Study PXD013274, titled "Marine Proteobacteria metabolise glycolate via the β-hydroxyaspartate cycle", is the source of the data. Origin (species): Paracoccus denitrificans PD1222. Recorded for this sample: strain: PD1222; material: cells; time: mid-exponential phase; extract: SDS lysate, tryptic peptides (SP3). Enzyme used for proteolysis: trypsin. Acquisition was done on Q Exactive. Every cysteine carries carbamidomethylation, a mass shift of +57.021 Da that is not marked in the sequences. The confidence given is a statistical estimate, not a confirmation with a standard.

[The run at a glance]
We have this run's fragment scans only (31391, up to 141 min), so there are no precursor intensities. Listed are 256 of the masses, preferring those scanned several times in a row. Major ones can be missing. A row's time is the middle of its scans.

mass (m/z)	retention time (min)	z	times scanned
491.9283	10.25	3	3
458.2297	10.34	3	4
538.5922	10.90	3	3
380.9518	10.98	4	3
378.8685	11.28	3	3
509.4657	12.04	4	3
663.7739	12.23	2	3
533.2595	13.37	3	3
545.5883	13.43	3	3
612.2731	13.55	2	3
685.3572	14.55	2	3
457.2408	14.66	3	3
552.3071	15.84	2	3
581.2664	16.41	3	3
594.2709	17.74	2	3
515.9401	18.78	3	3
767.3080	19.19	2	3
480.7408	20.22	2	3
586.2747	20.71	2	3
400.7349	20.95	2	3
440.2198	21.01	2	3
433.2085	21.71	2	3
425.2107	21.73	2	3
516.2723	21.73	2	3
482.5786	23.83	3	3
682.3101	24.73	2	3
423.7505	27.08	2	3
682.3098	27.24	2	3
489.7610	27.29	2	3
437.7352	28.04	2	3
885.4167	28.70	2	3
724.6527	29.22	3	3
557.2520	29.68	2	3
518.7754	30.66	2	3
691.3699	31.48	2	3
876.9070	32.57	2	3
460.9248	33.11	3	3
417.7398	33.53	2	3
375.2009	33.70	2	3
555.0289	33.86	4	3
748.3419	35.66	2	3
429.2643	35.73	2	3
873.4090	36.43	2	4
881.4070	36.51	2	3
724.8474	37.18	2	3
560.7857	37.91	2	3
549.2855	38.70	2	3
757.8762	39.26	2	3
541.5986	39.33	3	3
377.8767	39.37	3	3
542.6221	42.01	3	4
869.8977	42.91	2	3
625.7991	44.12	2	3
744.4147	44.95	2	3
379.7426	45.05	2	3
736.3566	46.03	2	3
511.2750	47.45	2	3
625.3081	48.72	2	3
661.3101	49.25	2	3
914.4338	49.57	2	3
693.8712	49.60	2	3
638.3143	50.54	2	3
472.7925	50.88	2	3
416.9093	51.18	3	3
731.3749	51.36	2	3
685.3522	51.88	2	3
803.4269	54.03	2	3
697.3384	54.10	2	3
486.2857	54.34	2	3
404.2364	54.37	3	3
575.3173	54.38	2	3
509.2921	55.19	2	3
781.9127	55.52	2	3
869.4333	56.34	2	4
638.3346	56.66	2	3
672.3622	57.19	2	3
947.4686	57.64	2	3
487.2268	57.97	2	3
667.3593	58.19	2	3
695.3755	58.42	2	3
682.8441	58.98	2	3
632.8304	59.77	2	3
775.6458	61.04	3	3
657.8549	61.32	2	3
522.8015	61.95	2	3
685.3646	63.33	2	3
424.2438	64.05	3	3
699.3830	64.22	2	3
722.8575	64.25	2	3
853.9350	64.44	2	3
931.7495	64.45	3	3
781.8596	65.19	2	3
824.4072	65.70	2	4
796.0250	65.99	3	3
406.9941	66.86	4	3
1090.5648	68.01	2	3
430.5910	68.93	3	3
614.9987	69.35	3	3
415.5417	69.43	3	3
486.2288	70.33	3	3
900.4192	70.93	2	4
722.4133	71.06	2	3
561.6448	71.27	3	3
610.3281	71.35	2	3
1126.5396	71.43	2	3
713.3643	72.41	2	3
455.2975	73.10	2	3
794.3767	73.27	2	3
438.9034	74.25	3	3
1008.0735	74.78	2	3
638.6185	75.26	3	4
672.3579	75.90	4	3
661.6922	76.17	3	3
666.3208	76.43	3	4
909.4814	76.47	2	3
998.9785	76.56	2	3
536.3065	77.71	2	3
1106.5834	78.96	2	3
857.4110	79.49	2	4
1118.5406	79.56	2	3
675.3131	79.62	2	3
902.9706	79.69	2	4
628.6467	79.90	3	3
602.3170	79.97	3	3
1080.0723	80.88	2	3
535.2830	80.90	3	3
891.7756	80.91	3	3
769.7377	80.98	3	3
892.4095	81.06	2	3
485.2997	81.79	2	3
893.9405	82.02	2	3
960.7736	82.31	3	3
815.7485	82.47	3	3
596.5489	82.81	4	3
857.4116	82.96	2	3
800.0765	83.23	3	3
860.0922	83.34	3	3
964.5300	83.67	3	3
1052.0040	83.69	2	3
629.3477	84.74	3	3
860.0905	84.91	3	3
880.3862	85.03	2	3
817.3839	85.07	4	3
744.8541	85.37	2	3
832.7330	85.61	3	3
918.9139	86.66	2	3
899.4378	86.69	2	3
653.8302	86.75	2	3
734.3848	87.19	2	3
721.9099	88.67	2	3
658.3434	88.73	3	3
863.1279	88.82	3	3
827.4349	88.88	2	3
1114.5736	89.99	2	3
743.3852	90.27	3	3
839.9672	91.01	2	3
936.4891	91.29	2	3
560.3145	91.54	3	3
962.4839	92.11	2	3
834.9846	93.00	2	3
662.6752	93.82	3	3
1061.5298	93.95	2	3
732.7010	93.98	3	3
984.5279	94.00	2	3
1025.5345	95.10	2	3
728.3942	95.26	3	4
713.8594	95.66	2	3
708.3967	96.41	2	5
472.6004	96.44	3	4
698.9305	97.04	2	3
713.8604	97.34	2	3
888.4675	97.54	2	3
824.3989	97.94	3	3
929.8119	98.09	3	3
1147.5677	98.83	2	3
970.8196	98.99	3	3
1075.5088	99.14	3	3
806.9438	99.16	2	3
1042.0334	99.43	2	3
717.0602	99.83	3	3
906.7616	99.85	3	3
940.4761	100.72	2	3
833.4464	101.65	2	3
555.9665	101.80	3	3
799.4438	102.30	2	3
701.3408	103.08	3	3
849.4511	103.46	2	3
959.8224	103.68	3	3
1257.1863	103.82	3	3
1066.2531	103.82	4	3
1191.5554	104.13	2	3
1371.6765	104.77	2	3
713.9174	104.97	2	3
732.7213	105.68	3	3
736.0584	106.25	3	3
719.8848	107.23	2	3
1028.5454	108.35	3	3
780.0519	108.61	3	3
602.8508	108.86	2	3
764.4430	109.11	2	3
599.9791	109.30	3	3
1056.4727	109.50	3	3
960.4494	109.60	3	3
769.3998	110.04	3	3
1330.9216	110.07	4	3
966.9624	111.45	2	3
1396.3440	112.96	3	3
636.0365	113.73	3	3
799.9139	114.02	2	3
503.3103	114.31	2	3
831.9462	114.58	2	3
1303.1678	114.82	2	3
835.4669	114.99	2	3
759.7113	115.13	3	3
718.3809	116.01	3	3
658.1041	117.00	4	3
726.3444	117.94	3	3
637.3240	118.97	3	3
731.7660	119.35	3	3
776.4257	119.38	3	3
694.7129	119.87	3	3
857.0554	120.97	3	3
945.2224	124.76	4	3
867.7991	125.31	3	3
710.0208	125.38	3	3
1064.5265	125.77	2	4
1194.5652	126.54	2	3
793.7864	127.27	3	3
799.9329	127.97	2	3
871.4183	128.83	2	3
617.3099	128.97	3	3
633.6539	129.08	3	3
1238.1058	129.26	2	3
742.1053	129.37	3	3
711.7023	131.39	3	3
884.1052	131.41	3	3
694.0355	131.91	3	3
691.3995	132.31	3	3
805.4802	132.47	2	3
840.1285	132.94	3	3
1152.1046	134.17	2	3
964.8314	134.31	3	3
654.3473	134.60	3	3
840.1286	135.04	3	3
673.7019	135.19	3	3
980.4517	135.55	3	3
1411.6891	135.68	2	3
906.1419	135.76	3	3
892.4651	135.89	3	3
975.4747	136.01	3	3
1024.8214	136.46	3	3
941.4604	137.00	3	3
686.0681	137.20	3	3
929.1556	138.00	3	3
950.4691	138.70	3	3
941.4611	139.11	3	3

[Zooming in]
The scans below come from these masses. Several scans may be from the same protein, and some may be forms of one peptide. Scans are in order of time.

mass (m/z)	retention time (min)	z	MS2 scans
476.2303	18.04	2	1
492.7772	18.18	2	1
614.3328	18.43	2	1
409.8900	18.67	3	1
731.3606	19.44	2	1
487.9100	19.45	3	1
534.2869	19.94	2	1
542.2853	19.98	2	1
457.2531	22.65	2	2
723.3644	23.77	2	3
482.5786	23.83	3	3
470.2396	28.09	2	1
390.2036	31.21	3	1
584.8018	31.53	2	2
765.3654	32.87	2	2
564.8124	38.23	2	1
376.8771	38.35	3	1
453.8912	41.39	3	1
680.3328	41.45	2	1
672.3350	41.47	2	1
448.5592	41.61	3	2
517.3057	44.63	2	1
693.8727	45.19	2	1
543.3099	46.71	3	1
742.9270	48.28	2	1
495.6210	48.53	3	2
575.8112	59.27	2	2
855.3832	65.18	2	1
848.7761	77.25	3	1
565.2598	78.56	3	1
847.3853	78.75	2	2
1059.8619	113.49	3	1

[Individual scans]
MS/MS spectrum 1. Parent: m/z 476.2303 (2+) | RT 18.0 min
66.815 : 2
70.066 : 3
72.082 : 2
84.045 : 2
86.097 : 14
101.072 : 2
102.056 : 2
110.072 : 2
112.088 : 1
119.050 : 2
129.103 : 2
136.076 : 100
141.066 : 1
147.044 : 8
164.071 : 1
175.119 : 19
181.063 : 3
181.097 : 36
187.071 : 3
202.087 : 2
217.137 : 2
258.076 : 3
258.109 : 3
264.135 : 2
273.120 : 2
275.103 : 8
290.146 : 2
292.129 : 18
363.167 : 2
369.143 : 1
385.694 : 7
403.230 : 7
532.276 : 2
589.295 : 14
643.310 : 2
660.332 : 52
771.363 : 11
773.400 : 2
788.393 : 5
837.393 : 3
Ion assignments: 136.076 -> Imm-Y, 660.332 -> y6, 175.119 -> y1, 292.129 -> b2, 86.097 -> Imm-L/I, 589.295 -> y5, 771.363 -> y7-NH3, 275.103 -> b2-NH3, 403.230 -> y3, 385.694 -> y7-H2O++, 788.393 -> y7, 187.071 -> internal GE, 258.109 -> internal AGE, 290.146 -> y2, 264.135 -> a2, 643.310 -> y6-NH3, 101.072 -> Imm-Q, 532.276 -> y4, 363.167 -> b3, 102.056 -> Imm-E, 84.045 -> Imm-E-H2O, 273.120 -> y2-NH3, 112.088 -> Imm-R-NH3
Interpretation: YQAGELDR
Confidence in the match: firm

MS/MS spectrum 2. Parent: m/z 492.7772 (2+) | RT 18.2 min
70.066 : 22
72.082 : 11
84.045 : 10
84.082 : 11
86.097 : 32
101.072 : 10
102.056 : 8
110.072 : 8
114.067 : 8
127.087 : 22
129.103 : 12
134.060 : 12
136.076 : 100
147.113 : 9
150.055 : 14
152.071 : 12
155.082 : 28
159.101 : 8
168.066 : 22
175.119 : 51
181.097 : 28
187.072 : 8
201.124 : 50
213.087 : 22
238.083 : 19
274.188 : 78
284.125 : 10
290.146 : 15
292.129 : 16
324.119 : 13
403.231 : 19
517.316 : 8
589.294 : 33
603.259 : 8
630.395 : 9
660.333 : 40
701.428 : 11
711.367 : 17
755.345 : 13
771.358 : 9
Ion assignments: 274.188 -> y2, 175.119 -> y1, 86.097 -> Imm-L/I, 155.082 -> b2, 70.066 -> Imm-P, 127.087 -> a2, 711.367 -> b7, 84.082 -> Imm-K-NH3, 701.428 -> y6, 72.082 -> Imm-V, 284.125 -> b3, 84.045 -> Imm-E-H2O, 630.395 -> y5, 102.056 -> Imm-E
Interpretation: GPEALKDVR
Confidence in the match: firm

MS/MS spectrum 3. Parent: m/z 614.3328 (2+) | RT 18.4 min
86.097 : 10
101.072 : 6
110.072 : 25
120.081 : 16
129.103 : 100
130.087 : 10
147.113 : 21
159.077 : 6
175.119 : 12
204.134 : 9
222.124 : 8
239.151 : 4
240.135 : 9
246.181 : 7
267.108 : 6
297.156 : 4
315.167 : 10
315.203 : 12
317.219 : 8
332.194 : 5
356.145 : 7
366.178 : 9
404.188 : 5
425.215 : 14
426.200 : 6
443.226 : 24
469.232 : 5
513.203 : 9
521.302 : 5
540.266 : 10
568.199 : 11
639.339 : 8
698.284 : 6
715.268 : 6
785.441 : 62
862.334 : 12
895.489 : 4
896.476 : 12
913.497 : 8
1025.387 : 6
Ion assignments: 129.103 -> y1-H2O, 785.441 -> y7, 443.226 -> b4, 147.113 -> y1, 425.215 -> b4-H2O, 896.476 -> y8-NH3, 130.087 -> y1-NH3, 315.167 -> b3, 540.266 -> internal PEELA, 86.097 -> Imm-L/I, 639.339 -> internal PEELAV, 913.497 -> y8, 317.219 -> y3, 246.181 -> y2, 356.145 -> internal PEE, 101.072 -> Imm-Q, 159.077 -> a2, 426.200 -> b4-NH3, 469.232 -> internal PEEL, 521.302 -> y9++, 297.156 -> b3-H2O, 895.489 -> y8-H2O
Interpretation: GEKQPEELAVK
Confidence in the match: firm

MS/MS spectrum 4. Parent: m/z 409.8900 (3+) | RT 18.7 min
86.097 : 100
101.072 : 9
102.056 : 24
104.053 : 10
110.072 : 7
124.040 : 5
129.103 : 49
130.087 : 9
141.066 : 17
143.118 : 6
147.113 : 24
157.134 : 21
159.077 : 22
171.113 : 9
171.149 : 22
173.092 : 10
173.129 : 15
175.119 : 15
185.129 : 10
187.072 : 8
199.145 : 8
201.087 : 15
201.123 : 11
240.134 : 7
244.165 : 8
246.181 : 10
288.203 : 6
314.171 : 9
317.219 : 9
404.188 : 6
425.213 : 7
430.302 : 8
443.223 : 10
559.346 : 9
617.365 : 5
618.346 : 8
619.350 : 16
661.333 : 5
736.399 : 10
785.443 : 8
Same neutral mass as scan 3, at another charge and at about the same time. Shared peaks include that scan's b4, y1, y2, y3 and y7.
Ion assignments: 86.097 -> Imm-L/I, 129.103 -> y1-H2O, 147.113 -> y1, 102.056 -> Imm-E, 159.077 -> a2, 443.223 -> b4, 246.181 -> y2, 130.087 -> y1-NH3, 559.346 -> y5, 317.219 -> y3, 314.171 -> internal ELA, 101.072 -> Imm-Q, 785.443 -> y7, 187.072 -> b2, 430.302 -> y4, 425.213 -> b4-H2O
Interpretation: GEKQPEELAVK
Confidence in the match: firm

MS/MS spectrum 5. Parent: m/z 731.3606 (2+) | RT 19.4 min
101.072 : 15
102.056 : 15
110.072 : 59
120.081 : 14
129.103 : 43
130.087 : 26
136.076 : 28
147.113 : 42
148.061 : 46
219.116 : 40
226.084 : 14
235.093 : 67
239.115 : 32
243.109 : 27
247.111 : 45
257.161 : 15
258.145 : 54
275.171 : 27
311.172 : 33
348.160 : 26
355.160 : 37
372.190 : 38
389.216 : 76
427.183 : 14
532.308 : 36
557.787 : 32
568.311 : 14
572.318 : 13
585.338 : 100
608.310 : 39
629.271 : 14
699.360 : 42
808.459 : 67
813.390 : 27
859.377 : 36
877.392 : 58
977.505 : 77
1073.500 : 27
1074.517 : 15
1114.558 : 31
Ion assignments: 585.338 -> y5, 977.505 -> y9, 389.216 -> y3, 110.072 -> Imm-H, 877.392 -> b8, 258.145 -> y2-NH3, 247.111 -> b2, 129.103 -> y1-H2O, 147.113 -> y1, 699.360 -> prec-CH4SO++, 219.116 -> a2, 608.310 -> y11++, 372.190 -> y3-NH3, 859.377 -> b8-H2O, 311.172 -> internal PVN, 239.115 -> internal TH, 557.787 -> y10++, 1114.558 -> y10, 813.390 -> b8-CH4SO, 243.109 -> internal NQ, 1073.500 -> b10, 275.171 -> y2, 348.160 -> b3, 130.087 -> y1-NH3, 257.161 -> y2-H2O, 101.072 -> Imm-Q, 629.271 -> b6, 568.311 -> y5-NH3, 120.081 -> Imm-F
Interpretation: M[Oxidation]VTHGSTFPVNQK
Confidence in the match: firm

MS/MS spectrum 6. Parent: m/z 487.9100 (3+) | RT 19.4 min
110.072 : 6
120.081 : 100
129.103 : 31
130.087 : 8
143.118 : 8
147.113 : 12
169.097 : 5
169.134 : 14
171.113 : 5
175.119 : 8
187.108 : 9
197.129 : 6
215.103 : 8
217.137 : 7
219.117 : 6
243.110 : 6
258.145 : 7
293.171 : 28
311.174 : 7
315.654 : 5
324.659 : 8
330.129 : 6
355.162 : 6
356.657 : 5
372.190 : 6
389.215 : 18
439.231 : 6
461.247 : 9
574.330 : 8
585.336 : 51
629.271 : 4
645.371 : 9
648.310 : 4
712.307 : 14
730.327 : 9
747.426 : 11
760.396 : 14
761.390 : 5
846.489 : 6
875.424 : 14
Same neutral mass as scan 5, at another charge and at about the same time. Recurring here: scan 5's b6, y1, y3 and y5.
Ion assignments: 120.081 -> Imm-F, 585.336 -> y5, 129.103 -> y1-H2O, 293.171 -> y5++, 389.215 -> y3, 712.307 -> b7-H2O, 169.134 -> internal PV-CO, 147.113 -> y1, 730.327 -> b7, 130.087 -> y1-NH3, 311.174 -> internal PVN, 258.145 -> y2-NH3, 372.190 -> y3-NH3, 219.117 -> a2, 439.231 -> internal PVNQ, 243.110 -> b4++, 110.072 -> Imm-H, 197.129 -> internal PV, 356.657 -> b7-H2O++, 629.271 -> b6
Interpretation: M[Oxidation]VTHGSTFPVNQK
Confidence in the match: firm
Probable second peptide in the scan: VDDALNATR (2+, m/z 487.75): 175.119 -> y1, 215.103 -> b2, 330.129 -> b3, 461.247 -> y4, 574.330 -> y5, 645.371 -> y6, 760.396 -> y7, 875.424 -> y8

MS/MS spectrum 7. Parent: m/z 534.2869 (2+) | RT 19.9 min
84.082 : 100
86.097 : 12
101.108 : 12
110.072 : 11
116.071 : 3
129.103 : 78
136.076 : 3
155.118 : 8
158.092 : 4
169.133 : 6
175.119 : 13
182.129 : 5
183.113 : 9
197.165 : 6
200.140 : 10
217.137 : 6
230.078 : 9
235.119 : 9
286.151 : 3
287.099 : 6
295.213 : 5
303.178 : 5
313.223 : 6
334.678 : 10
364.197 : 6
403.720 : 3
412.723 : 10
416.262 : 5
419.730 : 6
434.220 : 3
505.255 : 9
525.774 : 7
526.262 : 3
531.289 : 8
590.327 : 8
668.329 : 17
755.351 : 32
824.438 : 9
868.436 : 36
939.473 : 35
Ion assignments: 84.082 -> Imm-K-NH3, 868.436 -> y7, 939.473 -> y8, 755.351 -> y6, 175.119 -> y1, 86.097 -> Imm-L/I, 101.108 -> a1, 200.140 -> b2, 505.255 -> y4, 183.113 -> b2-NH3, 525.774 -> prec-NH3++, 313.223 -> b3, 182.129 -> b2-H2O, 295.213 -> b3-H2O, 303.178 -> y2, 158.092 -> y1-NH3, 434.220 -> y3, 136.076 -> Imm-Y, 286.151 -> y2-NH3
Interpretation: KALSYAMQR
Confidence in the match: firm

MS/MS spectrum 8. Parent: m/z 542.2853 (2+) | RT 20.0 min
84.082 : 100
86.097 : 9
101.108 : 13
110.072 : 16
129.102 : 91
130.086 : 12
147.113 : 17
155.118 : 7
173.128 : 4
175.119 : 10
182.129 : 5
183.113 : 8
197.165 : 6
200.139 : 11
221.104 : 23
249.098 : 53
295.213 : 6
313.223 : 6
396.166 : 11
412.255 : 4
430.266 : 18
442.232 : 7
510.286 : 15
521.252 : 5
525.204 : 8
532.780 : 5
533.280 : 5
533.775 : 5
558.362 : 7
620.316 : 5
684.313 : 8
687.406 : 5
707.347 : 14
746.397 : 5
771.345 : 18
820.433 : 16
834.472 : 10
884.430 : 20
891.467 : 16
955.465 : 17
Relative to scan 7, the neutral mass is about 16.00 Da heavier. Shared peaks include scan 7's b2, b3 and y1. Shifted by that mass: that scan's y4 to 521.252, y6 to 771.345, y7 to 884.430, y8 to 955.465.
Ion assignments: 84.082 -> Imm-K-NH3, 884.430 -> y7, 771.345 -> y6, 955.465 -> y8, 891.467 -> y8-CH4SO, 820.433 -> y7-CH4SO, 510.286 -> prec-CH4SO++, 707.347 -> y6-CH4SO, 101.108 -> a1, 200.139 -> b2, 175.119 -> y1, 86.097 -> Imm-L/I, 684.313 -> y5, 183.113 -> b2-NH3, 295.213 -> b3-H2O, 313.223 -> b3, 521.252 -> y4, 533.280 -> prec-H2O++, 533.775 -> prec-NH3++, 620.316 -> y5-CH4SO, 182.129 -> b2-H2O
Interpretation: KALSYAM[Oxidation]QR
Confidence in the match: firm

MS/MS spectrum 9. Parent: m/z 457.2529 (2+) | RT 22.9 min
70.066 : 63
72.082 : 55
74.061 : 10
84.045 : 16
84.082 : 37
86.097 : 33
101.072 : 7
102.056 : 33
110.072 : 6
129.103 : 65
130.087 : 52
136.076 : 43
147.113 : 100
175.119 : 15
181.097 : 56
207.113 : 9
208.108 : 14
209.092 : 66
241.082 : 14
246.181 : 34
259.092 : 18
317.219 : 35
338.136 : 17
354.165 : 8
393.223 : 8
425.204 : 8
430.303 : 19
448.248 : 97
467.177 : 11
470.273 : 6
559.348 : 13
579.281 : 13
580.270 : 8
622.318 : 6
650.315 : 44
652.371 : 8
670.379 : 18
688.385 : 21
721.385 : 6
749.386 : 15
Relative to scan 4, this peptide measures about 314.16 Da lighter. The peaks in common include that scan's y1, y2, y3, y4 and y5.
Ion assignments: 147.113 -> y1, 448.248 -> prec-H2O++, 209.092 -> b2-NH3, 129.103 -> y1-H2O, 70.066 -> Imm-P, 72.082 -> Imm-V, 130.087 -> y1-NH3, 650.315 -> b6-H2O, 84.082 -> Imm-K-NH3, 317.219 -> y3, 246.181 -> y2, 86.097 -> Imm-L/I, 102.056 -> Imm-E, 688.385 -> y6, 430.303 -> y4, 259.092 -> internal EE, 670.379 -> y6-H2O, 338.136 -> b3-NH3, 84.045 -> Imm-E-H2O, 749.386 -> b7-H2O, 208.108 -> b2-H2O, 241.082 -> internal EE-H2O, 559.348 -> y5, 579.281 -> b5-H2O, 467.177 -> b4-NH3, 393.223 -> y7++, 101.072 -> a1
Interpretation: QPEELAVK
Confidence in the match: firm

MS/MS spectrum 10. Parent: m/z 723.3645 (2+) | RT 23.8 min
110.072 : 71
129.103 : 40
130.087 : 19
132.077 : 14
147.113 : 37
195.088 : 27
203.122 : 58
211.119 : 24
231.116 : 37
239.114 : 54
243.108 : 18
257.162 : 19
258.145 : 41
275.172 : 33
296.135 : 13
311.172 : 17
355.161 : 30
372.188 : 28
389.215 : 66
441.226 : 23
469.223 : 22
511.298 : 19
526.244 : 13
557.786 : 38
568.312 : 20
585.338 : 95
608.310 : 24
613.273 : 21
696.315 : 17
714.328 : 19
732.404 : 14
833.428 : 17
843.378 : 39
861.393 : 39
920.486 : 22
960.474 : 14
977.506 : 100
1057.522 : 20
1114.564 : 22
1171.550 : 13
Relative to scan 5, the neutral mass is about 15.99 Da lighter. Shared peaks include that scan's y1, y2, y3, y5, y9, y10, y10++ and y11++. Shifted by that mass: that scan's b2 to 231.116, b6 to 613.273, b8 to 861.393, b10 to 1057.522.
Ion assignments: 977.506 -> y9, 585.338 -> y5, 110.072 -> Imm-H, 389.215 -> y3, 203.122 -> a2, 239.114 -> internal TH, 258.145 -> y2-NH3, 129.103 -> y1-H2O, 861.393 -> b8, 843.378 -> b8-H2O, 557.786 -> y10++, 147.113 -> y1, 231.116 -> b2, 275.172 -> y2, 372.188 -> y3-NH3, 195.088 -> internal HG, 608.310 -> y11++, 211.119 -> internal TH-CO, 441.226 -> a4, 920.486 -> y8, 469.223 -> b4, 1114.564 -> y10, 613.273 -> b6, 1057.522 -> b10, 568.312 -> y5-NH3, 257.162 -> y2-H2O, 130.087 -> y1-NH3, 714.328 -> b7, 243.108 -> internal NQ, 696.315 -> b7-H2O, 311.172 -> internal PVN, 732.404 -> y6, 960.474 -> y9-NH3, 526.244 -> b5, 296.135 -> internal THG, 1171.550 -> b11
Interpretation: MVTHGSTFPVNQK
Confidence in the match: firm

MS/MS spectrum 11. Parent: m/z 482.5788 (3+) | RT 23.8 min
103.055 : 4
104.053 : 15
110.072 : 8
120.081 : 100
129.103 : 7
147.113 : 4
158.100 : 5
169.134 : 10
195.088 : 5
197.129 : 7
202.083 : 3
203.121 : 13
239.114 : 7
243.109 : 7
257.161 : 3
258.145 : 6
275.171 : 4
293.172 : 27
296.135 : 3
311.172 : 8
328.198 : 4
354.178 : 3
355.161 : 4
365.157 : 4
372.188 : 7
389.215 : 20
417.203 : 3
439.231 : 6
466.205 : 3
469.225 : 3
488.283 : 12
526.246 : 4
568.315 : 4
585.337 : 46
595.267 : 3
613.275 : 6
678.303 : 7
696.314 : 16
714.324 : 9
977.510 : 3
Same neutral mass as scan 10, at another charge and at about the same time. Shared peaks include that scan's b5, b6, b7, y1, y2, y3, y5 and y9.
Ion assignments: 120.081 -> Imm-F, 585.337 -> y5, 293.172 -> y5++, 389.215 -> y3, 696.314 -> b7-H2O, 104.053 -> Imm-M, 203.121 -> a2, 488.283 -> y4, 169.134 -> internal PV-CO, 714.324 -> b7, 311.172 -> internal PVN, 110.072 -> Imm-H, 129.103 -> y1-H2O, 239.114 -> internal TH, 243.109 -> internal NQ, 372.188 -> y3-NH3, 197.129 -> internal PV, 258.145 -> y2-NH3, 613.275 -> b6, 439.231 -> internal PVNQ, 195.088 -> internal HG, 147.113 -> y1, 275.171 -> y2, 568.315 -> y5-NH3, 526.246 -> b5, 595.267 -> b6-H2O, 469.225 -> b4, 257.161 -> y2-H2O, 296.135 -> internal THG, 977.510 -> y9
Interpretation: MVTHGSTFPVNQK
Confidence in the match: firm

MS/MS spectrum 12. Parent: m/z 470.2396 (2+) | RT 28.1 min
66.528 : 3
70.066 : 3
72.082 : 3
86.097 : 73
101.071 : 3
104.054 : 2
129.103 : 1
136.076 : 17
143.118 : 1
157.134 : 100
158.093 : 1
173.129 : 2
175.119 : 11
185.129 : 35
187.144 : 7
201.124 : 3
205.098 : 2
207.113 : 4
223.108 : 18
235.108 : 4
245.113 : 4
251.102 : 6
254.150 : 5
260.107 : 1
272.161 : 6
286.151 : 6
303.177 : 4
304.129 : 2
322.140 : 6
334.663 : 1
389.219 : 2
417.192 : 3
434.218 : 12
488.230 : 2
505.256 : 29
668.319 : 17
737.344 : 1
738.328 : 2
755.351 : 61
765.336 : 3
Against scan 7, the neutral mass is about 128.09 Da lighter. Shared peaks include that scan's y1, y2, y3, y4 and y6. Moved by the same mass: scan 7's b3 to 185.129 (b2 here).
Ion assignments: 157.134 -> a2, 86.097 -> Imm-L/I, 755.351 -> y6, 185.129 -> b2, 505.256 -> y4, 223.108 -> internal SY-CO, 668.319 -> y5, 136.076 -> Imm-Y, 434.218 -> y3, 175.119 -> y1, 322.140 -> internal SYA, 286.151 -> y2-NH3, 251.102 -> internal SY, 272.161 -> b3, 254.150 -> b3-H2O, 207.113 -> internal YA-CO, 303.177 -> y2, 235.108 -> internal YA, 101.071 -> Imm-Q, 417.192 -> y3-NH3, 201.124 -> internal LS, 104.054 -> Imm-M, 488.230 -> y4-NH3, 738.328 -> y6-NH3, 173.129 -> internal LS-CO, 304.129 -> internal SYA-H2O, 737.344 -> y6-H2O, 158.093 -> y1-NH3, 334.663 -> y5++, 260.107 -> internal MQ
Interpretation: ALSYAMQR
Confidence in the match: firm

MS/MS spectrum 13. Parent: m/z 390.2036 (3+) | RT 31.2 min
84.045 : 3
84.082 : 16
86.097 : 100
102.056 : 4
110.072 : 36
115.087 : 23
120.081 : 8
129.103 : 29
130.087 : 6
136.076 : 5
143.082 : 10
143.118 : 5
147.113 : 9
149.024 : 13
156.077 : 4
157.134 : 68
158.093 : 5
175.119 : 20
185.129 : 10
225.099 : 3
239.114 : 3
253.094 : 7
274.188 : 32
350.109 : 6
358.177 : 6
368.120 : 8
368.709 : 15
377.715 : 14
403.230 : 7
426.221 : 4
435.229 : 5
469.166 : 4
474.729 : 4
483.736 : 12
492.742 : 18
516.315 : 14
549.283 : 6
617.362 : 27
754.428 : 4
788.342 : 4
Ion assignments: 86.097 -> Imm-L/I, 157.134 -> a2, 110.072 -> Imm-H, 274.188 -> y2, 617.362 -> y5, 175.119 -> y1, 492.742 -> y8++, 368.709 -> y6-H2O++, 516.315 -> y4, 377.715 -> y6++, 483.736 -> y8-H2O++, 185.129 -> b2, 368.120 -> internal DDH, 253.094 -> internal DH, 403.230 -> y3, 549.283 -> y9++, 158.093 -> y1-NH3, 435.229 -> y7++, 426.221 -> y7-H2O++, 754.428 -> y6, 102.056 -> Imm-E, 469.166 -> internal DDHT, 239.114 -> internal HT, 84.045 -> Imm-E-H2O, 225.099 -> internal DH-CO
Interpretation: ALDDHTLEVR
Confidence in the match: firm

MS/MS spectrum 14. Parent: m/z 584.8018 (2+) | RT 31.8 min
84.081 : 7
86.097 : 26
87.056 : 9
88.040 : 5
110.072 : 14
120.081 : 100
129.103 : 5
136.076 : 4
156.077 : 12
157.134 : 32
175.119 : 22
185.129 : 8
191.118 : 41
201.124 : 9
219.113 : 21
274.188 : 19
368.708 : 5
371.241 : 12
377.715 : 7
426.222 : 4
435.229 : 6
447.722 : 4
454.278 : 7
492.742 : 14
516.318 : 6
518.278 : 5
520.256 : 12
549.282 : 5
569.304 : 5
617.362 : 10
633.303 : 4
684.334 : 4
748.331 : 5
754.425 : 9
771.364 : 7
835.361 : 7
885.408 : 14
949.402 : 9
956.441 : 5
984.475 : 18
The same neutral mass as scan 13, at another charge. The peaks in common include scan 13's y2, y4, y5, y6, y6++, y7++, y8++ and y9++.
Ion assignments: 157.134 -> a2, 86.097 -> Imm-L/I, 175.119 -> y1, 274.188 -> y2, 984.475 -> y8, 492.742 -> y8++, 110.072 -> Imm-H, 617.362 -> y5, 754.425 -> y6, 185.129 -> b2, 377.715 -> y6++, 516.318 -> y4, 435.229 -> y7++, 88.040 -> Imm-D, 549.282 -> y9++, 368.708 -> y6-H2O++, 426.222 -> y7-H2O++
Interpretation: ALDDHTLEVR
Confidence in the match: firm
Probable second peptide in the scan: FANSDDM[Oxidation]PVR (2+, m/z 584.26): 219.113 -> b2, 371.241 -> y3, 518.278 -> y4, 633.303 -> y5, 748.331 -> y6, 835.361 -> y7, 949.402 -> y8

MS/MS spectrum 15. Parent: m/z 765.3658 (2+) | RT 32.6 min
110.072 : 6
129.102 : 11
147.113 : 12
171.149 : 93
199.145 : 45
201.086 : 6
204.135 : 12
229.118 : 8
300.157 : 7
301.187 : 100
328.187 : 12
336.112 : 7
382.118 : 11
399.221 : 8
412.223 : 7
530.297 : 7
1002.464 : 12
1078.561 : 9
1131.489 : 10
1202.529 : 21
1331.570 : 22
Ion assignments: 301.187 -> y3, 171.149 -> a2, 199.145 -> b2, 1331.570 -> y12, 1202.529 -> y11, 1002.464 -> y9, 147.113 -> y1, 204.135 -> y2, 328.187 -> b3, 129.102 -> y1-H2O, 1131.489 -> y10, 229.118 -> internal VE, 399.221 -> b4, 412.223 -> y4-NH3, 530.297 -> y5, 300.157 -> internal VEA, 201.086 -> internal EA
Interpretation: VVEAEGDNWTQPGK
Confidence in the match: firm

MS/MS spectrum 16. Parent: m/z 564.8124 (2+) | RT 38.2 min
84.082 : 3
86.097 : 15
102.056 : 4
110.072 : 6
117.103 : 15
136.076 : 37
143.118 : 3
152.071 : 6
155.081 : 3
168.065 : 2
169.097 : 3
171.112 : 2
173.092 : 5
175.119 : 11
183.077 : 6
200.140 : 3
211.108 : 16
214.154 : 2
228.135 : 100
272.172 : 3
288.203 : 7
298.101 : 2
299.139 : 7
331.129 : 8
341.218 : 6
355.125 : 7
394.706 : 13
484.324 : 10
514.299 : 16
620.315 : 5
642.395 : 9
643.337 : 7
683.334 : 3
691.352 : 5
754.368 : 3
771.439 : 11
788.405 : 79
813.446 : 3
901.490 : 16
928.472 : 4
Ion assignments: 228.135 -> b2, 788.405 -> y7, 136.076 -> Imm-Y, 901.490 -> y8, 211.108 -> b2-NH3, 86.097 -> Imm-L/I, 394.706 -> y7++, 175.119 -> y1, 341.218 -> b3, 620.315 -> y5, 691.352 -> y6, 200.140 -> a2, 169.097 -> internal PA, 272.172 -> y2
Interpretation: VQIPAGQYPR
Confidence in the match: firm

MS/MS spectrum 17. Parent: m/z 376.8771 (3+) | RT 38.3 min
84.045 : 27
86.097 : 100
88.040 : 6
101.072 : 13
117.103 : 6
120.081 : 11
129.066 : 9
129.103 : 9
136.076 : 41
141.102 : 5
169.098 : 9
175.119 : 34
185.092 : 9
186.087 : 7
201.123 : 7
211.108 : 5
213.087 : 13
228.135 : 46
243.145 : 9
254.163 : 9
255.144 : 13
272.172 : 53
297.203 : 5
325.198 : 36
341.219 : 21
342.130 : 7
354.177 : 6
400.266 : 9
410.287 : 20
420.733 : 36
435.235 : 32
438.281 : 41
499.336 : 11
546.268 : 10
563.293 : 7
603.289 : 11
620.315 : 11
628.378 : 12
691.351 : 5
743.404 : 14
The same neutral mass as scan 16, at another charge and at about the same time. The peaks in common include scan 16's b2, b3, y1, y2, y5 and y6.
Ion assignments: 86.097 -> Imm-L/I, 272.172 -> y2, 228.135 -> b2, 136.076 -> Imm-Y, 175.119 -> y1, 435.235 -> y3, 84.045 -> Imm-Q-NH3, 341.219 -> b3, 255.144 -> y2-NH3, 101.072 -> Imm-Q, 603.289 -> y5-NH3, 620.315 -> y5, 546.268 -> y4-NH3, 254.163 -> y2-H2O, 129.066 -> internal AG, 169.098 -> internal PA, 563.293 -> y4, 186.087 -> internal GQ, 354.177 -> internal PAGQ, 141.102 -> internal PA-CO, 211.108 -> b2-NH3, 691.351 -> y6
Interpretation: VQIPAGQYPR
Confidence in the match: firm

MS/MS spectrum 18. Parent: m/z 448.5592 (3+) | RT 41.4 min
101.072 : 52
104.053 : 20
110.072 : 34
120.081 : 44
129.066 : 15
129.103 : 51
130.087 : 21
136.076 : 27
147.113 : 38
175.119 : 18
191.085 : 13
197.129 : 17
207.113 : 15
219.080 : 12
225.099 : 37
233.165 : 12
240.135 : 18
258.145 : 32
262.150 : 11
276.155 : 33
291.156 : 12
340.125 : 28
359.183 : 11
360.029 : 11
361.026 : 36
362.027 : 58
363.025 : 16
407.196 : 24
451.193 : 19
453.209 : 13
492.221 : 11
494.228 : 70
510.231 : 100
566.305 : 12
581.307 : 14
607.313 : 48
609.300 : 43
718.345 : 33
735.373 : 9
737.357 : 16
Ion assignments: 510.231 -> b5, 494.228 -> y4, 101.072 -> Imm-Q, 129.103 -> y1-H2O, 607.313 -> y5, 609.300 -> b6, 147.113 -> y1, 225.099 -> b2, 110.072 -> Imm-H, 276.155 -> y2, 718.345 -> y6-NH3, 258.145 -> y2-H2O, 340.125 -> b3, 407.196 -> y3, 130.087 -> y1-NH3, 104.053 -> Imm-M, 737.357 -> b7, 581.307 -> a6, 453.209 -> b4, 191.085 -> internal SM-CO, 219.080 -> internal SM, 492.221 -> b5-H2O, 359.183 -> y6-H2O++, 735.373 -> y6
Interpretation: SHDLGVQISMEK
Confidence in the match: firm

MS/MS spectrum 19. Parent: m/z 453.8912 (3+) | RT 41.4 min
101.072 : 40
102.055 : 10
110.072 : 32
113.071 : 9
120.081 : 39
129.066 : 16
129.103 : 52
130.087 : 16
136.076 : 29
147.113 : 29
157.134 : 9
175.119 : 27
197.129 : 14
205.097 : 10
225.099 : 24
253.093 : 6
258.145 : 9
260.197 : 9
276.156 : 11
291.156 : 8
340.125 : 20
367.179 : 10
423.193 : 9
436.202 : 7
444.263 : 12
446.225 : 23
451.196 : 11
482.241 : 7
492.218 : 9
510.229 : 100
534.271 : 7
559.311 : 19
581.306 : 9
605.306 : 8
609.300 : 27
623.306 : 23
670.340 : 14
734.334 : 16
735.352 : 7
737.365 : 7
Compared with scan 18, the neutral mass is about 16.00 Da heavier. Shared peaks include scan 18's b2, b3, b5, b6, b7, y1 and y2. Shifted by that mass: that scan's y3 to 423.193, y5 to 623.306.
Ion assignments: 510.229 -> b5, 129.103 -> y1-H2O, 101.072 -> Imm-Q, 110.072 -> Imm-H, 147.113 -> y1, 609.300 -> b6, 225.099 -> b2, 623.306 -> y5, 446.225 -> y4-CH4SO, 340.125 -> b3, 559.311 -> y5-CH4SO, 130.087 -> y1-NH3, 734.334 -> y6-NH3, 276.156 -> y2, 367.179 -> y6-H2O++, 102.055 -> Imm-E, 581.306 -> a6, 492.218 -> b5-H2O, 423.193 -> y3, 258.145 -> y2-H2O, 737.365 -> b7, 253.093 -> internal HD
Interpretation: SHDLGVQISM[Oxidation]EK
Confidence in the match: firm

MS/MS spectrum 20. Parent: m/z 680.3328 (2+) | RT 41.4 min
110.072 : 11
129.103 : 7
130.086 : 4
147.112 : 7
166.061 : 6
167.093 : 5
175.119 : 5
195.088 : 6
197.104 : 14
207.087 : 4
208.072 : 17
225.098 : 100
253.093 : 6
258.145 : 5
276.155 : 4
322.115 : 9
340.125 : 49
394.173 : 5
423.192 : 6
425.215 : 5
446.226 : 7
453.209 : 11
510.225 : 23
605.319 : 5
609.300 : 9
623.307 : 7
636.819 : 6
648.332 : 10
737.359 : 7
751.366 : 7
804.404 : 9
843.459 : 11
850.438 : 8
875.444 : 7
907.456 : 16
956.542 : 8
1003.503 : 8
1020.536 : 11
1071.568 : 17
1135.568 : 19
Same neutral mass as scan 19, at another charge and at about the same time. The peaks in common include that scan's b3, b5, b6, b7, y1, y2, y3 and y5.
Ion assignments: 225.098 -> b2, 340.125 -> b3, 510.225 -> b5, 1135.568 -> y10, 1071.568 -> y10-CH4SO, 907.456 -> y8, 197.104 -> a2, 110.072 -> Imm-H, 453.209 -> b4, 843.459 -> y8-CH4SO, 1020.536 -> y9, 648.332 -> prec-CH4SO++, 322.115 -> b3-H2O, 609.300 -> b6, 850.438 -> b8, 956.542 -> y9-CH4SO, 129.103 -> y1-H2O, 623.307 -> y5, 737.359 -> b7, 147.112 -> y1, 751.366 -> y6, 446.226 -> y4-CH4SO, 423.192 -> y3, 253.093 -> internal HD, 636.819 -> y11++, 425.215 -> a4, 258.145 -> y2-H2O, 276.155 -> y2, 130.086 -> y1-NH3, 207.087 -> b2-H2O
Interpretation: SHDLGVQISM[Oxidation]EK
Confidence in the match: firm

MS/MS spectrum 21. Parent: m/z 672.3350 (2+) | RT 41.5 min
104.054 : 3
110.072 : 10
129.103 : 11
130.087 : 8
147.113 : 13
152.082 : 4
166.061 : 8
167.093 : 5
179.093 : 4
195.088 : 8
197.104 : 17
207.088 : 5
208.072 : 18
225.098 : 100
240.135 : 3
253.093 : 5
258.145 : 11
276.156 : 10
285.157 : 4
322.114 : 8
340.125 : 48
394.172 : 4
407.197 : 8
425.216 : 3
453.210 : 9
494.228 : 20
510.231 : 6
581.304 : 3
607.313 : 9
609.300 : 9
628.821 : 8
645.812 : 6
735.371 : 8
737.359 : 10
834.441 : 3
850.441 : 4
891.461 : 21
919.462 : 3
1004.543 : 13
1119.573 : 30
The same neutral mass as scan 18, in a different charge state and at about the same time. The peaks in common include that scan's b6, b7, y1, y2, y3, y4, y5 and y6.
Ion assignments: 225.098 -> b2, 340.125 -> b3, 1119.573 -> y10, 891.461 -> y8, 494.228 -> y4, 197.104 -> a2, 1004.543 -> y9, 147.113 -> y1, 258.145 -> y2-H2O, 129.103 -> y1-H2O, 110.072 -> Imm-H, 276.156 -> y2, 737.359 -> b7, 609.300 -> b6, 607.313 -> y5, 453.210 -> b4, 130.087 -> y1-NH3, 407.197 -> y3, 322.114 -> b3-H2O, 628.821 -> y11++, 735.371 -> y6, 510.231 -> b5, 253.093 -> internal HD, 207.088 -> b2-H2O, 850.441 -> b8, 285.157 -> internal GVQ, 425.216 -> a4, 104.054 -> Imm-M, 834.441 -> y7, 581.304 -> a6, 919.462 -> b9-H2O
Interpretation: SHDLGVQISMEK
Confidence in the match: firm

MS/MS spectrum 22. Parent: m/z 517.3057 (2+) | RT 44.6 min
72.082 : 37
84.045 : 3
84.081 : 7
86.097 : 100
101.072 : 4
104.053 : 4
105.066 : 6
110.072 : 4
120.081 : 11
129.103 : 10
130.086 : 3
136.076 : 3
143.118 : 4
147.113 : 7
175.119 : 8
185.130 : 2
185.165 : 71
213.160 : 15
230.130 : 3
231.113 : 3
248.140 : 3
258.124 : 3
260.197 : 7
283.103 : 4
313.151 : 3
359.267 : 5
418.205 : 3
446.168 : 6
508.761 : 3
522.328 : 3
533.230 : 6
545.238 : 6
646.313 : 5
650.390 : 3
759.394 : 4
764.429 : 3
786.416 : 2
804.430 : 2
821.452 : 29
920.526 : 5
Ion assignments: 86.097 -> Imm-L/I, 185.165 -> a2, 72.082 -> Imm-V, 821.452 -> y8, 213.160 -> b2, 129.103 -> y1-H2O, 147.113 -> y1, 84.081 -> Imm-K-NH3, 260.197 -> y2, 920.526 -> y9, 359.267 -> y3, 136.076 -> Imm-Y, 650.390 -> y6, 130.086 -> y1-NH3, 764.429 -> y7, 522.328 -> y4, 804.430 -> y8-NH3
Interpretation: LVGNGAYVLK
Confidence in the match: firm

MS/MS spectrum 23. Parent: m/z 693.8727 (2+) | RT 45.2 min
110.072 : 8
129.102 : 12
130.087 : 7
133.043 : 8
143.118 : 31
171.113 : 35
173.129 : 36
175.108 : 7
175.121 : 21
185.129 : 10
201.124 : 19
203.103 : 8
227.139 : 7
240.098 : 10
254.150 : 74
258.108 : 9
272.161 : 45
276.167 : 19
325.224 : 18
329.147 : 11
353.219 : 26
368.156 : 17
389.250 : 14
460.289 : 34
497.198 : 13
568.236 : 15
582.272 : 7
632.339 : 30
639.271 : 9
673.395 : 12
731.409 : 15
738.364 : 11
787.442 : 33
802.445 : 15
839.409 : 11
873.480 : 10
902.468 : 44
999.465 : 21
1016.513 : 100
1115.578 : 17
Ion assignments: 1016.513 -> y9, 254.150 -> b3-H2O, 272.161 -> b3, 902.468 -> y8, 173.129 -> internal TV-CO, 171.113 -> b2, 460.289 -> y4, 787.442 -> y7, 143.118 -> a2, 353.219 -> b4-H2O, 175.121 -> y1, 201.124 -> internal TV, 276.167 -> y2, 1115.578 -> y10, 389.250 -> y3, 673.395 -> y6, 329.147 -> internal VND, 185.129 -> internal AL
Interpretation: GLTVNDNNVALTR
Confidence in the match: firm

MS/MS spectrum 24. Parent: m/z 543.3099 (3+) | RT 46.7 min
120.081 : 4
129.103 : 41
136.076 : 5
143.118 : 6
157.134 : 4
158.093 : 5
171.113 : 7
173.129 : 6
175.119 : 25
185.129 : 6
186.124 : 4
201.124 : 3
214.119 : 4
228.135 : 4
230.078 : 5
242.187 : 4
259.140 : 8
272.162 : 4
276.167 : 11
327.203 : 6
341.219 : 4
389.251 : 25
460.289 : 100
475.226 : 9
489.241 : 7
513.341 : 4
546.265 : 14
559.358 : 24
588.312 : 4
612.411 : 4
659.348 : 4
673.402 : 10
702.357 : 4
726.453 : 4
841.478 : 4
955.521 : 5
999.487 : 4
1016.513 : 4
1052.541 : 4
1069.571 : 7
Compared with scan 23, the neutral mass is about 241.18 Da heavier. Recurring here: scan 23's y1, y2, y3, y4, y6 and y9. Moved by the same mass: scan 23's b3 to 513.341 (b5 here).
Ion assignments: 460.289 -> y4, 389.251 -> y3, 175.119 -> y1, 559.358 -> y5, 276.167 -> y2, 673.402 -> y6, 259.140 -> y2-NH3, 1069.571 -> b10, 171.113 -> internal GL, 143.118 -> internal GL-CO, 185.129 -> internal AL, 173.129 -> internal TV-CO, 955.521 -> b9, 230.078 -> internal ND, 158.093 -> y1-NH3, 999.487 -> y9-NH3, 612.411 -> b6, 1052.541 -> b10-NH3, 214.119 -> internal VN, 841.478 -> b8, 157.134 -> internal AL-CO, 242.187 -> b2, 272.162 -> internal GLT, 186.124 -> y3-H2O++, 726.453 -> b7, 1016.513 -> y9, 513.341 -> b5, 201.124 -> internal TV
Interpretation: IKGLTVNDNNVALTR
Confidence in the match: good

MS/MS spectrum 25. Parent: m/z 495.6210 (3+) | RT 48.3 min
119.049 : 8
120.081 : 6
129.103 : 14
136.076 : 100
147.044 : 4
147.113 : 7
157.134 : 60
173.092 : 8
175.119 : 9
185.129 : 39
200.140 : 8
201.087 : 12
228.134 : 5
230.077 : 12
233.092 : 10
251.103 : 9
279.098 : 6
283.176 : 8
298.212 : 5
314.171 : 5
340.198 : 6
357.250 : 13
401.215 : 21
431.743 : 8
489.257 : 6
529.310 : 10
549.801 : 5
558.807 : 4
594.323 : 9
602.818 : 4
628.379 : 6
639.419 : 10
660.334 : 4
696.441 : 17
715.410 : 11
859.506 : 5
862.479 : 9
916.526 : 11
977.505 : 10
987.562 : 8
Ion assignments: 136.076 -> Imm-Y, 157.134 -> a2, 185.129 -> b2, 696.441 -> y7, 129.103 -> y1-H2O, 357.250 -> y3, 201.087 -> internal AE, 916.526 -> y9, 639.419 -> y6, 594.323 -> y12++, 283.176 -> internal PGK, 987.562 -> y10, 173.092 -> internal AE-CO, 147.113 -> y1, 340.198 -> internal GPGK, 314.171 -> internal LAE, 549.801 -> y11-H2O++, 859.506 -> y8, 298.212 -> b3, 558.807 -> y11++
Interpretation: ALLAEAGYGPGKPLK
Confidence in the match: firm
Probable second peptide in the scan: YDNLDFSVKPER (3+, m/z 494.91): 175.119 -> y1, 279.098 -> b2, 401.215 -> y3, 529.310 -> y4, 628.379 -> y5, 715.410 -> y6, 862.479 -> y7, 977.505 -> y8

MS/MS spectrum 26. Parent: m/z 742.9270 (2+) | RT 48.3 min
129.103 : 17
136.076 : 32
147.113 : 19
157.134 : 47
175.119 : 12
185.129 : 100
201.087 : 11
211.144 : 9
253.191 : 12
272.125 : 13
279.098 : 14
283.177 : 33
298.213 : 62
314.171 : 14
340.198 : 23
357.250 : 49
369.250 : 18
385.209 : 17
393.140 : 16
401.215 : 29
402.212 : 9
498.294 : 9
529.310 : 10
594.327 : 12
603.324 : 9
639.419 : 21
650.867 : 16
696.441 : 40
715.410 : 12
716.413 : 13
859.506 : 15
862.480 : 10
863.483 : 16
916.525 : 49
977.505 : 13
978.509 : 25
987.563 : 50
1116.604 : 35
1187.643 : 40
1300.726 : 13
The same neutral mass as scan 25, at another charge and at about the same time. The peaks in common include scan 25's y1, y3, y6, y7, y8, y9, y10 and y12++.
Ion assignments: 185.129 -> b2, 298.213 -> b3, 987.563 -> y10, 357.250 -> y3, 916.525 -> y9, 157.134 -> a2, 1187.643 -> y12, 696.441 -> y7, 1116.604 -> y11, 283.177 -> internal PGK, 136.076 -> Imm-Y, 340.198 -> internal GPGK, 639.419 -> y6, 147.113 -> y1, 369.250 -> b4, 385.209 -> internal LAEA, 129.103 -> y1-H2O, 650.867 -> y13++, 859.506 -> y8, 314.171 -> internal LAE, 1300.726 -> y13, 272.125 -> internal AEA, 594.327 -> y12++, 201.087 -> internal AE, 211.144 -> internal PL, 498.294 -> b5
Interpretation: ALLAEAGYGPGKPLK
Confidence in the match: firm
Probable second peptide in the scan: YDNLDFSVKPER (2+, m/z 741.86): 175.119 -> y1, 279.098 -> b2, 393.140 -> b3, 401.215 -> y3, 529.310 -> y4, 715.410 -> y6, 862.480 -> y7, 977.505 -> y8

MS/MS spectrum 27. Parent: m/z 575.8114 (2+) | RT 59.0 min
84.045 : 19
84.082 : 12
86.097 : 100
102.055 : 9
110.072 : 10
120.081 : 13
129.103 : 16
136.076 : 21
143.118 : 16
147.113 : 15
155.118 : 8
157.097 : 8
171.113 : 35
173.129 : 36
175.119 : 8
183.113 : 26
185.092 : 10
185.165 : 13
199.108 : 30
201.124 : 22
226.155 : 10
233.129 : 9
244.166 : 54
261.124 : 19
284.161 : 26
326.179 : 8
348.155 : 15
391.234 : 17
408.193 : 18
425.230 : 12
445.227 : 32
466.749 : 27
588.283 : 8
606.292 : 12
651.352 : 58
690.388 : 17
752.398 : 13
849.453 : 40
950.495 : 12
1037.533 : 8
Ion assignments: 86.097 -> Imm-L/I, 651.352 -> y5, 244.166 -> y2, 849.453 -> y7, 173.129 -> a2, 171.113 -> internal TP-CO, 199.108 -> internal TP, 466.749 -> y8-H2O++, 284.161 -> b3-H2O, 183.113 -> b2-H2O, 201.124 -> b2, 136.076 -> Imm-Y, 261.124 -> internal PY, 408.193 -> internal PYF, 391.234 -> y3, 129.103 -> y1-H2O, 147.113 -> y1, 752.398 -> y6, 120.081 -> Imm-F, 84.082 -> Imm-K-NH3, 606.292 -> internal PTPYF, 950.495 -> y8, 425.230 -> y7++, 226.155 -> y2-H2O, 233.129 -> internal PY-CO, 1037.533 -> y9, 326.179 -> y5++
Interpretation: LSTPTPYFPK
Confidence in the match: firm

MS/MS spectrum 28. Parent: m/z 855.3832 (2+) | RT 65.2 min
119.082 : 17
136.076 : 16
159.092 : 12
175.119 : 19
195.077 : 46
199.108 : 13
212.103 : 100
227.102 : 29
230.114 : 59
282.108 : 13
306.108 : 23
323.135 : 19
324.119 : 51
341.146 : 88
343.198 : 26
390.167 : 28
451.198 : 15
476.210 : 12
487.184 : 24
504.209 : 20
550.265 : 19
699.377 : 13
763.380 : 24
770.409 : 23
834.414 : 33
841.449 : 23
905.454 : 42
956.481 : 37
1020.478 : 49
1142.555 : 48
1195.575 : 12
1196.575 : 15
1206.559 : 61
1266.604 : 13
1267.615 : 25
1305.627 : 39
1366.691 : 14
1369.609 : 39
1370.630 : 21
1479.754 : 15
Ion assignments: 212.103 -> b2, 341.146 -> b3, 1206.559 -> y10, 324.119 -> b3-NH3, 1020.478 -> y9, 1142.555 -> y10-CH4SO, 195.077 -> b2-NH3, 905.454 -> y8, 1369.609 -> y11, 1305.627 -> y11-CH4SO, 956.481 -> y9-CH4SO, 834.414 -> y7, 227.102 -> internal PE, 390.167 -> internal PEY, 487.184 -> b4-NH3, 763.380 -> y6, 841.449 -> y8-CH4SO, 504.209 -> b4, 175.119 -> y1, 323.135 -> b3-H2O, 550.265 -> y4, 136.076 -> Imm-Y, 451.198 -> y3, 199.108 -> internal PE-CO, 699.377 -> y6-CH4SO, 159.092 -> Imm-W
Interpretation: NPEYWDAANVVM[Oxidation]ER
Confidence in the match: firm

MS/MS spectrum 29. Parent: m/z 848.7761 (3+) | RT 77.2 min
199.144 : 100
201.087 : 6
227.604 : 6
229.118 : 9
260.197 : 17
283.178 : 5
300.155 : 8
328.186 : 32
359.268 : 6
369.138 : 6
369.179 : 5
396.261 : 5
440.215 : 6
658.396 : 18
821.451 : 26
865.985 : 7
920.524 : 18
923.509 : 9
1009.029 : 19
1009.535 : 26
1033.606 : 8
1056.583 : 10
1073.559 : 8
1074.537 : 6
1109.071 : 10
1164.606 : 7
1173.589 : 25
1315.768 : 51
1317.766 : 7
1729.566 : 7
Compared with scan 15, this peptide measures about 1014.59 Da heavier. Recurring here: scan 15's b2 and b3. Shifted by that mass: that scan's y3 to 1315.768 (y13 here).
Ion assignments: 199.144 -> b2, 1315.768 -> y13, 328.186 -> b3, 821.451 -> y8, 1009.535 -> y19++ M+1, 1173.589 -> y22++, 1009.029 -> y19++, 658.396 -> y13++, 920.524 -> y9, 260.197 -> y2, 1109.071 -> y21++, 229.118 -> internal VE, 1033.606 -> y10, 300.155 -> internal VEA, 1073.559 -> y20++, 865.985 -> y16++, 1164.606 -> y22-H2O++, 201.087 -> internal EA, 359.268 -> y3, 396.261 -> internal PGKL, 283.178 -> internal PGK
Interpretation: VVEAEGDNWTQPGKLVGNGAYVLK
Confidence in the match: good

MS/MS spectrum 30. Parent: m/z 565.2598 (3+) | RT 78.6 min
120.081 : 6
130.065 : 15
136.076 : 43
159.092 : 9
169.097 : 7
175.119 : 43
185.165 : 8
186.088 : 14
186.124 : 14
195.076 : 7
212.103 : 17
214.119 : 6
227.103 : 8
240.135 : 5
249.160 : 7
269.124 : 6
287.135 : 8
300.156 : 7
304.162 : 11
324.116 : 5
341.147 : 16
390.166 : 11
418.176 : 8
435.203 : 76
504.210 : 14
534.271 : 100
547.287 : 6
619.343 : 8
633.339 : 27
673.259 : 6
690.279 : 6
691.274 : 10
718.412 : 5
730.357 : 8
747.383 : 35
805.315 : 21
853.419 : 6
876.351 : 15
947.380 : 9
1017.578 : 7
Compared with scan 28, this peptide measures about 15.99 Da lighter. Recurring here: that scan's b2, b3, b4 and y1. Moved by the same mass: scan 28's y3 to 435.203, y4 to 534.271, y6 to 747.383.
Ion assignments: 534.271 -> y4, 435.203 -> y3, 175.119 -> y1, 136.076 -> Imm-Y, 747.383 -> y6, 633.339 -> y5, 805.315 -> b6, 212.103 -> b2, 341.147 -> b3, 876.351 -> b7, 504.210 -> b4, 186.088 -> internal AN, 186.124 -> internal NV-CO, 304.162 -> y2, 390.166 -> internal PEY, 691.274 -> internal PEYWD, 159.092 -> Imm-W, 287.135 -> y2-NH3, 418.176 -> y3-NH3, 227.103 -> internal PE, 730.357 -> y6-NH3, 195.076 -> b2-NH3, 214.119 -> internal NV, 673.259 -> b5-NH3, 324.116 -> b3-NH3
Interpretation: NPEYWDAANVVMER
Confidence in the match: firm

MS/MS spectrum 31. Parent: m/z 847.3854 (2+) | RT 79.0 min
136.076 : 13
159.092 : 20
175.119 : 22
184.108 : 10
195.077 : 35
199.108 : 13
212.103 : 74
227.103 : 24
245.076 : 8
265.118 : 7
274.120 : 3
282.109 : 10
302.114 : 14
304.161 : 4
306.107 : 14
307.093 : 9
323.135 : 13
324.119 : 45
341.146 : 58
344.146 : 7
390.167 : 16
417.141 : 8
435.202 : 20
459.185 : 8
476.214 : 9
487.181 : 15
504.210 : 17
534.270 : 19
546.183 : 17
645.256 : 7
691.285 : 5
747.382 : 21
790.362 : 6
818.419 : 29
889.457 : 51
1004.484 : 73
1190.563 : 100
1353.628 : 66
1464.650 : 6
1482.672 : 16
The same neutral mass as scan 30, in a different charge state and at about the same time. Shared peaks include that scan's b2, b3, b4, y1, y2, y3, y4 and y6.
Ion assignments: 1190.563 -> y10, 212.103 -> b2, 1004.484 -> y9, 1353.628 -> y11, 341.146 -> b3, 889.457 -> y8, 324.119 -> b3-NH3, 195.077 -> b2-NH3, 818.419 -> y7, 227.103 -> internal PE, 175.119 -> y1, 747.382 -> y6, 159.092 -> Imm-W, 435.202 -> y3, 534.270 -> y4, 504.210 -> b4, 390.167 -> internal PEY, 1482.672 -> y12, 487.181 -> b4-NH3, 302.114 -> internal WD, 323.135 -> b3-H2O, 199.108 -> internal PE-CO, 136.076 -> Imm-Y, 184.108 -> a2, 476.214 -> a4, 1464.650 -> y12-H2O, 790.362 -> y13++, 304.161 -> y2, 274.120 -> internal WD-CO
Interpretation: NPEYWDAANVVMER
Confidence in the match: firm

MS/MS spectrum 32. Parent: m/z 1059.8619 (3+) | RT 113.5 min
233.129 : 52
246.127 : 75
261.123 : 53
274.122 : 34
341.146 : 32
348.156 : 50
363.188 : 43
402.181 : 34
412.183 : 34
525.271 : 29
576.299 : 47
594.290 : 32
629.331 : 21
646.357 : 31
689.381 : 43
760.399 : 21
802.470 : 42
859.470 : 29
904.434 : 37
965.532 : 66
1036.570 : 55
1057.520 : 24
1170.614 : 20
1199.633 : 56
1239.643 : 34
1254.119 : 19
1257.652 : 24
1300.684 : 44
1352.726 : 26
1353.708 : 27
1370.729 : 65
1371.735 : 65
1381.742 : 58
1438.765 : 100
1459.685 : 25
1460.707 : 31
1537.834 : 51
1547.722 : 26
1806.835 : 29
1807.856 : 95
Ion assignments: 1807.856 -> y15, 965.532 -> y8, 1371.735 -> b12 M+1, 1370.729 -> b12, 1199.633 -> y10, 1036.570 -> y9, 261.123 -> internal PY, 233.129 -> internal PY-CO, 348.156 -> internal PYS, 576.299 -> y5, 1300.684 -> y11, 363.188 -> y3, 689.381 -> y6, 802.470 -> y7, 904.434 -> y15++, 1239.643 -> b11-H2O, 412.183 -> internal PDQA, 341.146 -> internal PDQ, 1460.707 -> y12, 646.357 -> b5, 525.271 -> internal PDQAI, 1353.708 -> b12-NH3, 1352.726 -> b12-H2O, 1547.722 -> y13, 1459.685 -> y25-H2O++, 1057.520 -> b9, 1257.652 -> b11, 629.331 -> b11++, 1170.614 -> b10
Interpretation: LKEQFPDQAISIPYSCTYAYLLNVSEK
Confidence in the match: firm

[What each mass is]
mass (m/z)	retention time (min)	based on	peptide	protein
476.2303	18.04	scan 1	YQAGELDR	Extracellular solute-binding protein, family 5 (A1B1N9)
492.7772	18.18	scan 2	GPEALKDVR	Extracellular solute-binding protein, family 5 (A1B1N9)
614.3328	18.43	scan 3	GEKQPEELAVK	Extracellular solute-binding protein, family 5 (A1B1N9)
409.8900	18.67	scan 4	GEKQPEELAVK	Extracellular solute-binding protein, family 5 (A1B1N9)
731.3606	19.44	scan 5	M[Oxidation]VTHGSTFPVNQK	Extracellular solute-binding protein, family 5 (A1B1N9)
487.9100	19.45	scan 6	M[Oxidation]VTHGSTFPVNQK	Extracellular solute-binding protein, family 5 (A1B1N9)
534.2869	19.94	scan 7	KALSYAMQR	Extracellular solute-binding protein, family 5 (A1B1N9)
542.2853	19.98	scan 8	KALSYAM[Oxidation]QR	Extracellular solute-binding protein, family 5 (A1B1N9)
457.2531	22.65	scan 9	QPEELAVK	Extracellular solute-binding protein, family 5 (A1B1N9)
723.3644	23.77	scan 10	MVTHGSTFPVNQK	Extracellular solute-binding protein, family 5 (A1B1N9)
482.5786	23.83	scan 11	MVTHGSTFPVNQK	Extracellular solute-binding protein, family 5 (A1B1N9)
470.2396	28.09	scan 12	ALSYAMQR	Extracellular solute-binding protein, family 5 (A1B1N9)
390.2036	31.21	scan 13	ALDDHTLEVR	Extracellular solute-binding protein, family 5 (A1B1N9)
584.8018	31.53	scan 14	ALDDHTLEVR	Extracellular solute-binding protein, family 5 (A1B1N9)
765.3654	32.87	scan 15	VVEAEGDNWTQPGK	Extracellular solute-binding protein, family 5 (A1B1N9)
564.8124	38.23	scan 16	VQIPAGQYPR	Extracellular solute-binding protein, family 5 (A1B1N9)
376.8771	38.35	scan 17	VQIPAGQYPR	Extracellular solute-binding protein, family 5 (A1B1N9)
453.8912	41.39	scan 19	SHDLGVQISM[Oxidation]EK	Extracellular solute-binding protein, family 5 (A1B1N9)
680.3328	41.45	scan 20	SHDLGVQISM[Oxidation]EK	Extracellular solute-binding protein, family 5 (A1B1N9)
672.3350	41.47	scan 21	SHDLGVQISMEK	Extracellular solute-binding protein, family 5 (A1B1N9)
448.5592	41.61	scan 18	SHDLGVQISMEK	Extracellular solute-binding protein, family 5 (A1B1N9)
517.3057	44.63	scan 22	LVGNGAYVLK	Extracellular solute-binding protein, family 5 (A1B1N9)
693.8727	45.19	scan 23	GLTVNDNNVALTR	Extracellular solute-binding protein, family 5 (A1B1N9)
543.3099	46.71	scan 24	IKGLTVNDNNVALTR	Extracellular solute-binding protein, family 5 (A1B1N9)
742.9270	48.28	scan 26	ALLAEAGYGPGKPLK	Extracellular solute-binding protein, family 5 (A1B1N9)
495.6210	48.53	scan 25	ALLAEAGYGPGKPLK	Extracellular solute-binding protein, family 5 (A1B1N9)
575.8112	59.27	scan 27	LSTPTPYFPK	Extracellular solute-binding protein, family 5 (A1B1N9)
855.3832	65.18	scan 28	NPEYWDAANVVM[Oxidation]ER	Extracellular solute-binding protein, family 5 (A1B1N9)
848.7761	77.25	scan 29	VVEAEGDNWTQPGKLVGNGAYVLK	Extracellular solute-binding protein, family 5 (A1B1N9)
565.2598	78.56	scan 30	NPEYWDAANVVMER	Extracellular solute-binding protein, family 5 (A1B1N9)
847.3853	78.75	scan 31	NPEYWDAANVVMER	Extracellular solute-binding protein, family 5 (A1B1N9)
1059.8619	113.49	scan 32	LKEQFPDQAISIPYSCTYAYLLNVSEK	Extracellular solute-binding protein, family 5 (A1B1N9)

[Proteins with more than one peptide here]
- Scans 1, 2, 3, 4, 5, 6, 7, 8, 9, 10, 11, 12, 13, 14, 15, 16, 17, 18, 19, 20, 21, 22, 23, 24, 25, 26, 27, 28, 29, 30, 31 and 32: 19 peptides of Extracellular solute-binding protein, family 5 (Pden_1328, A1B1N9). These scans cover residues 148-310, 313-321 and 368-382 of its 534 residues.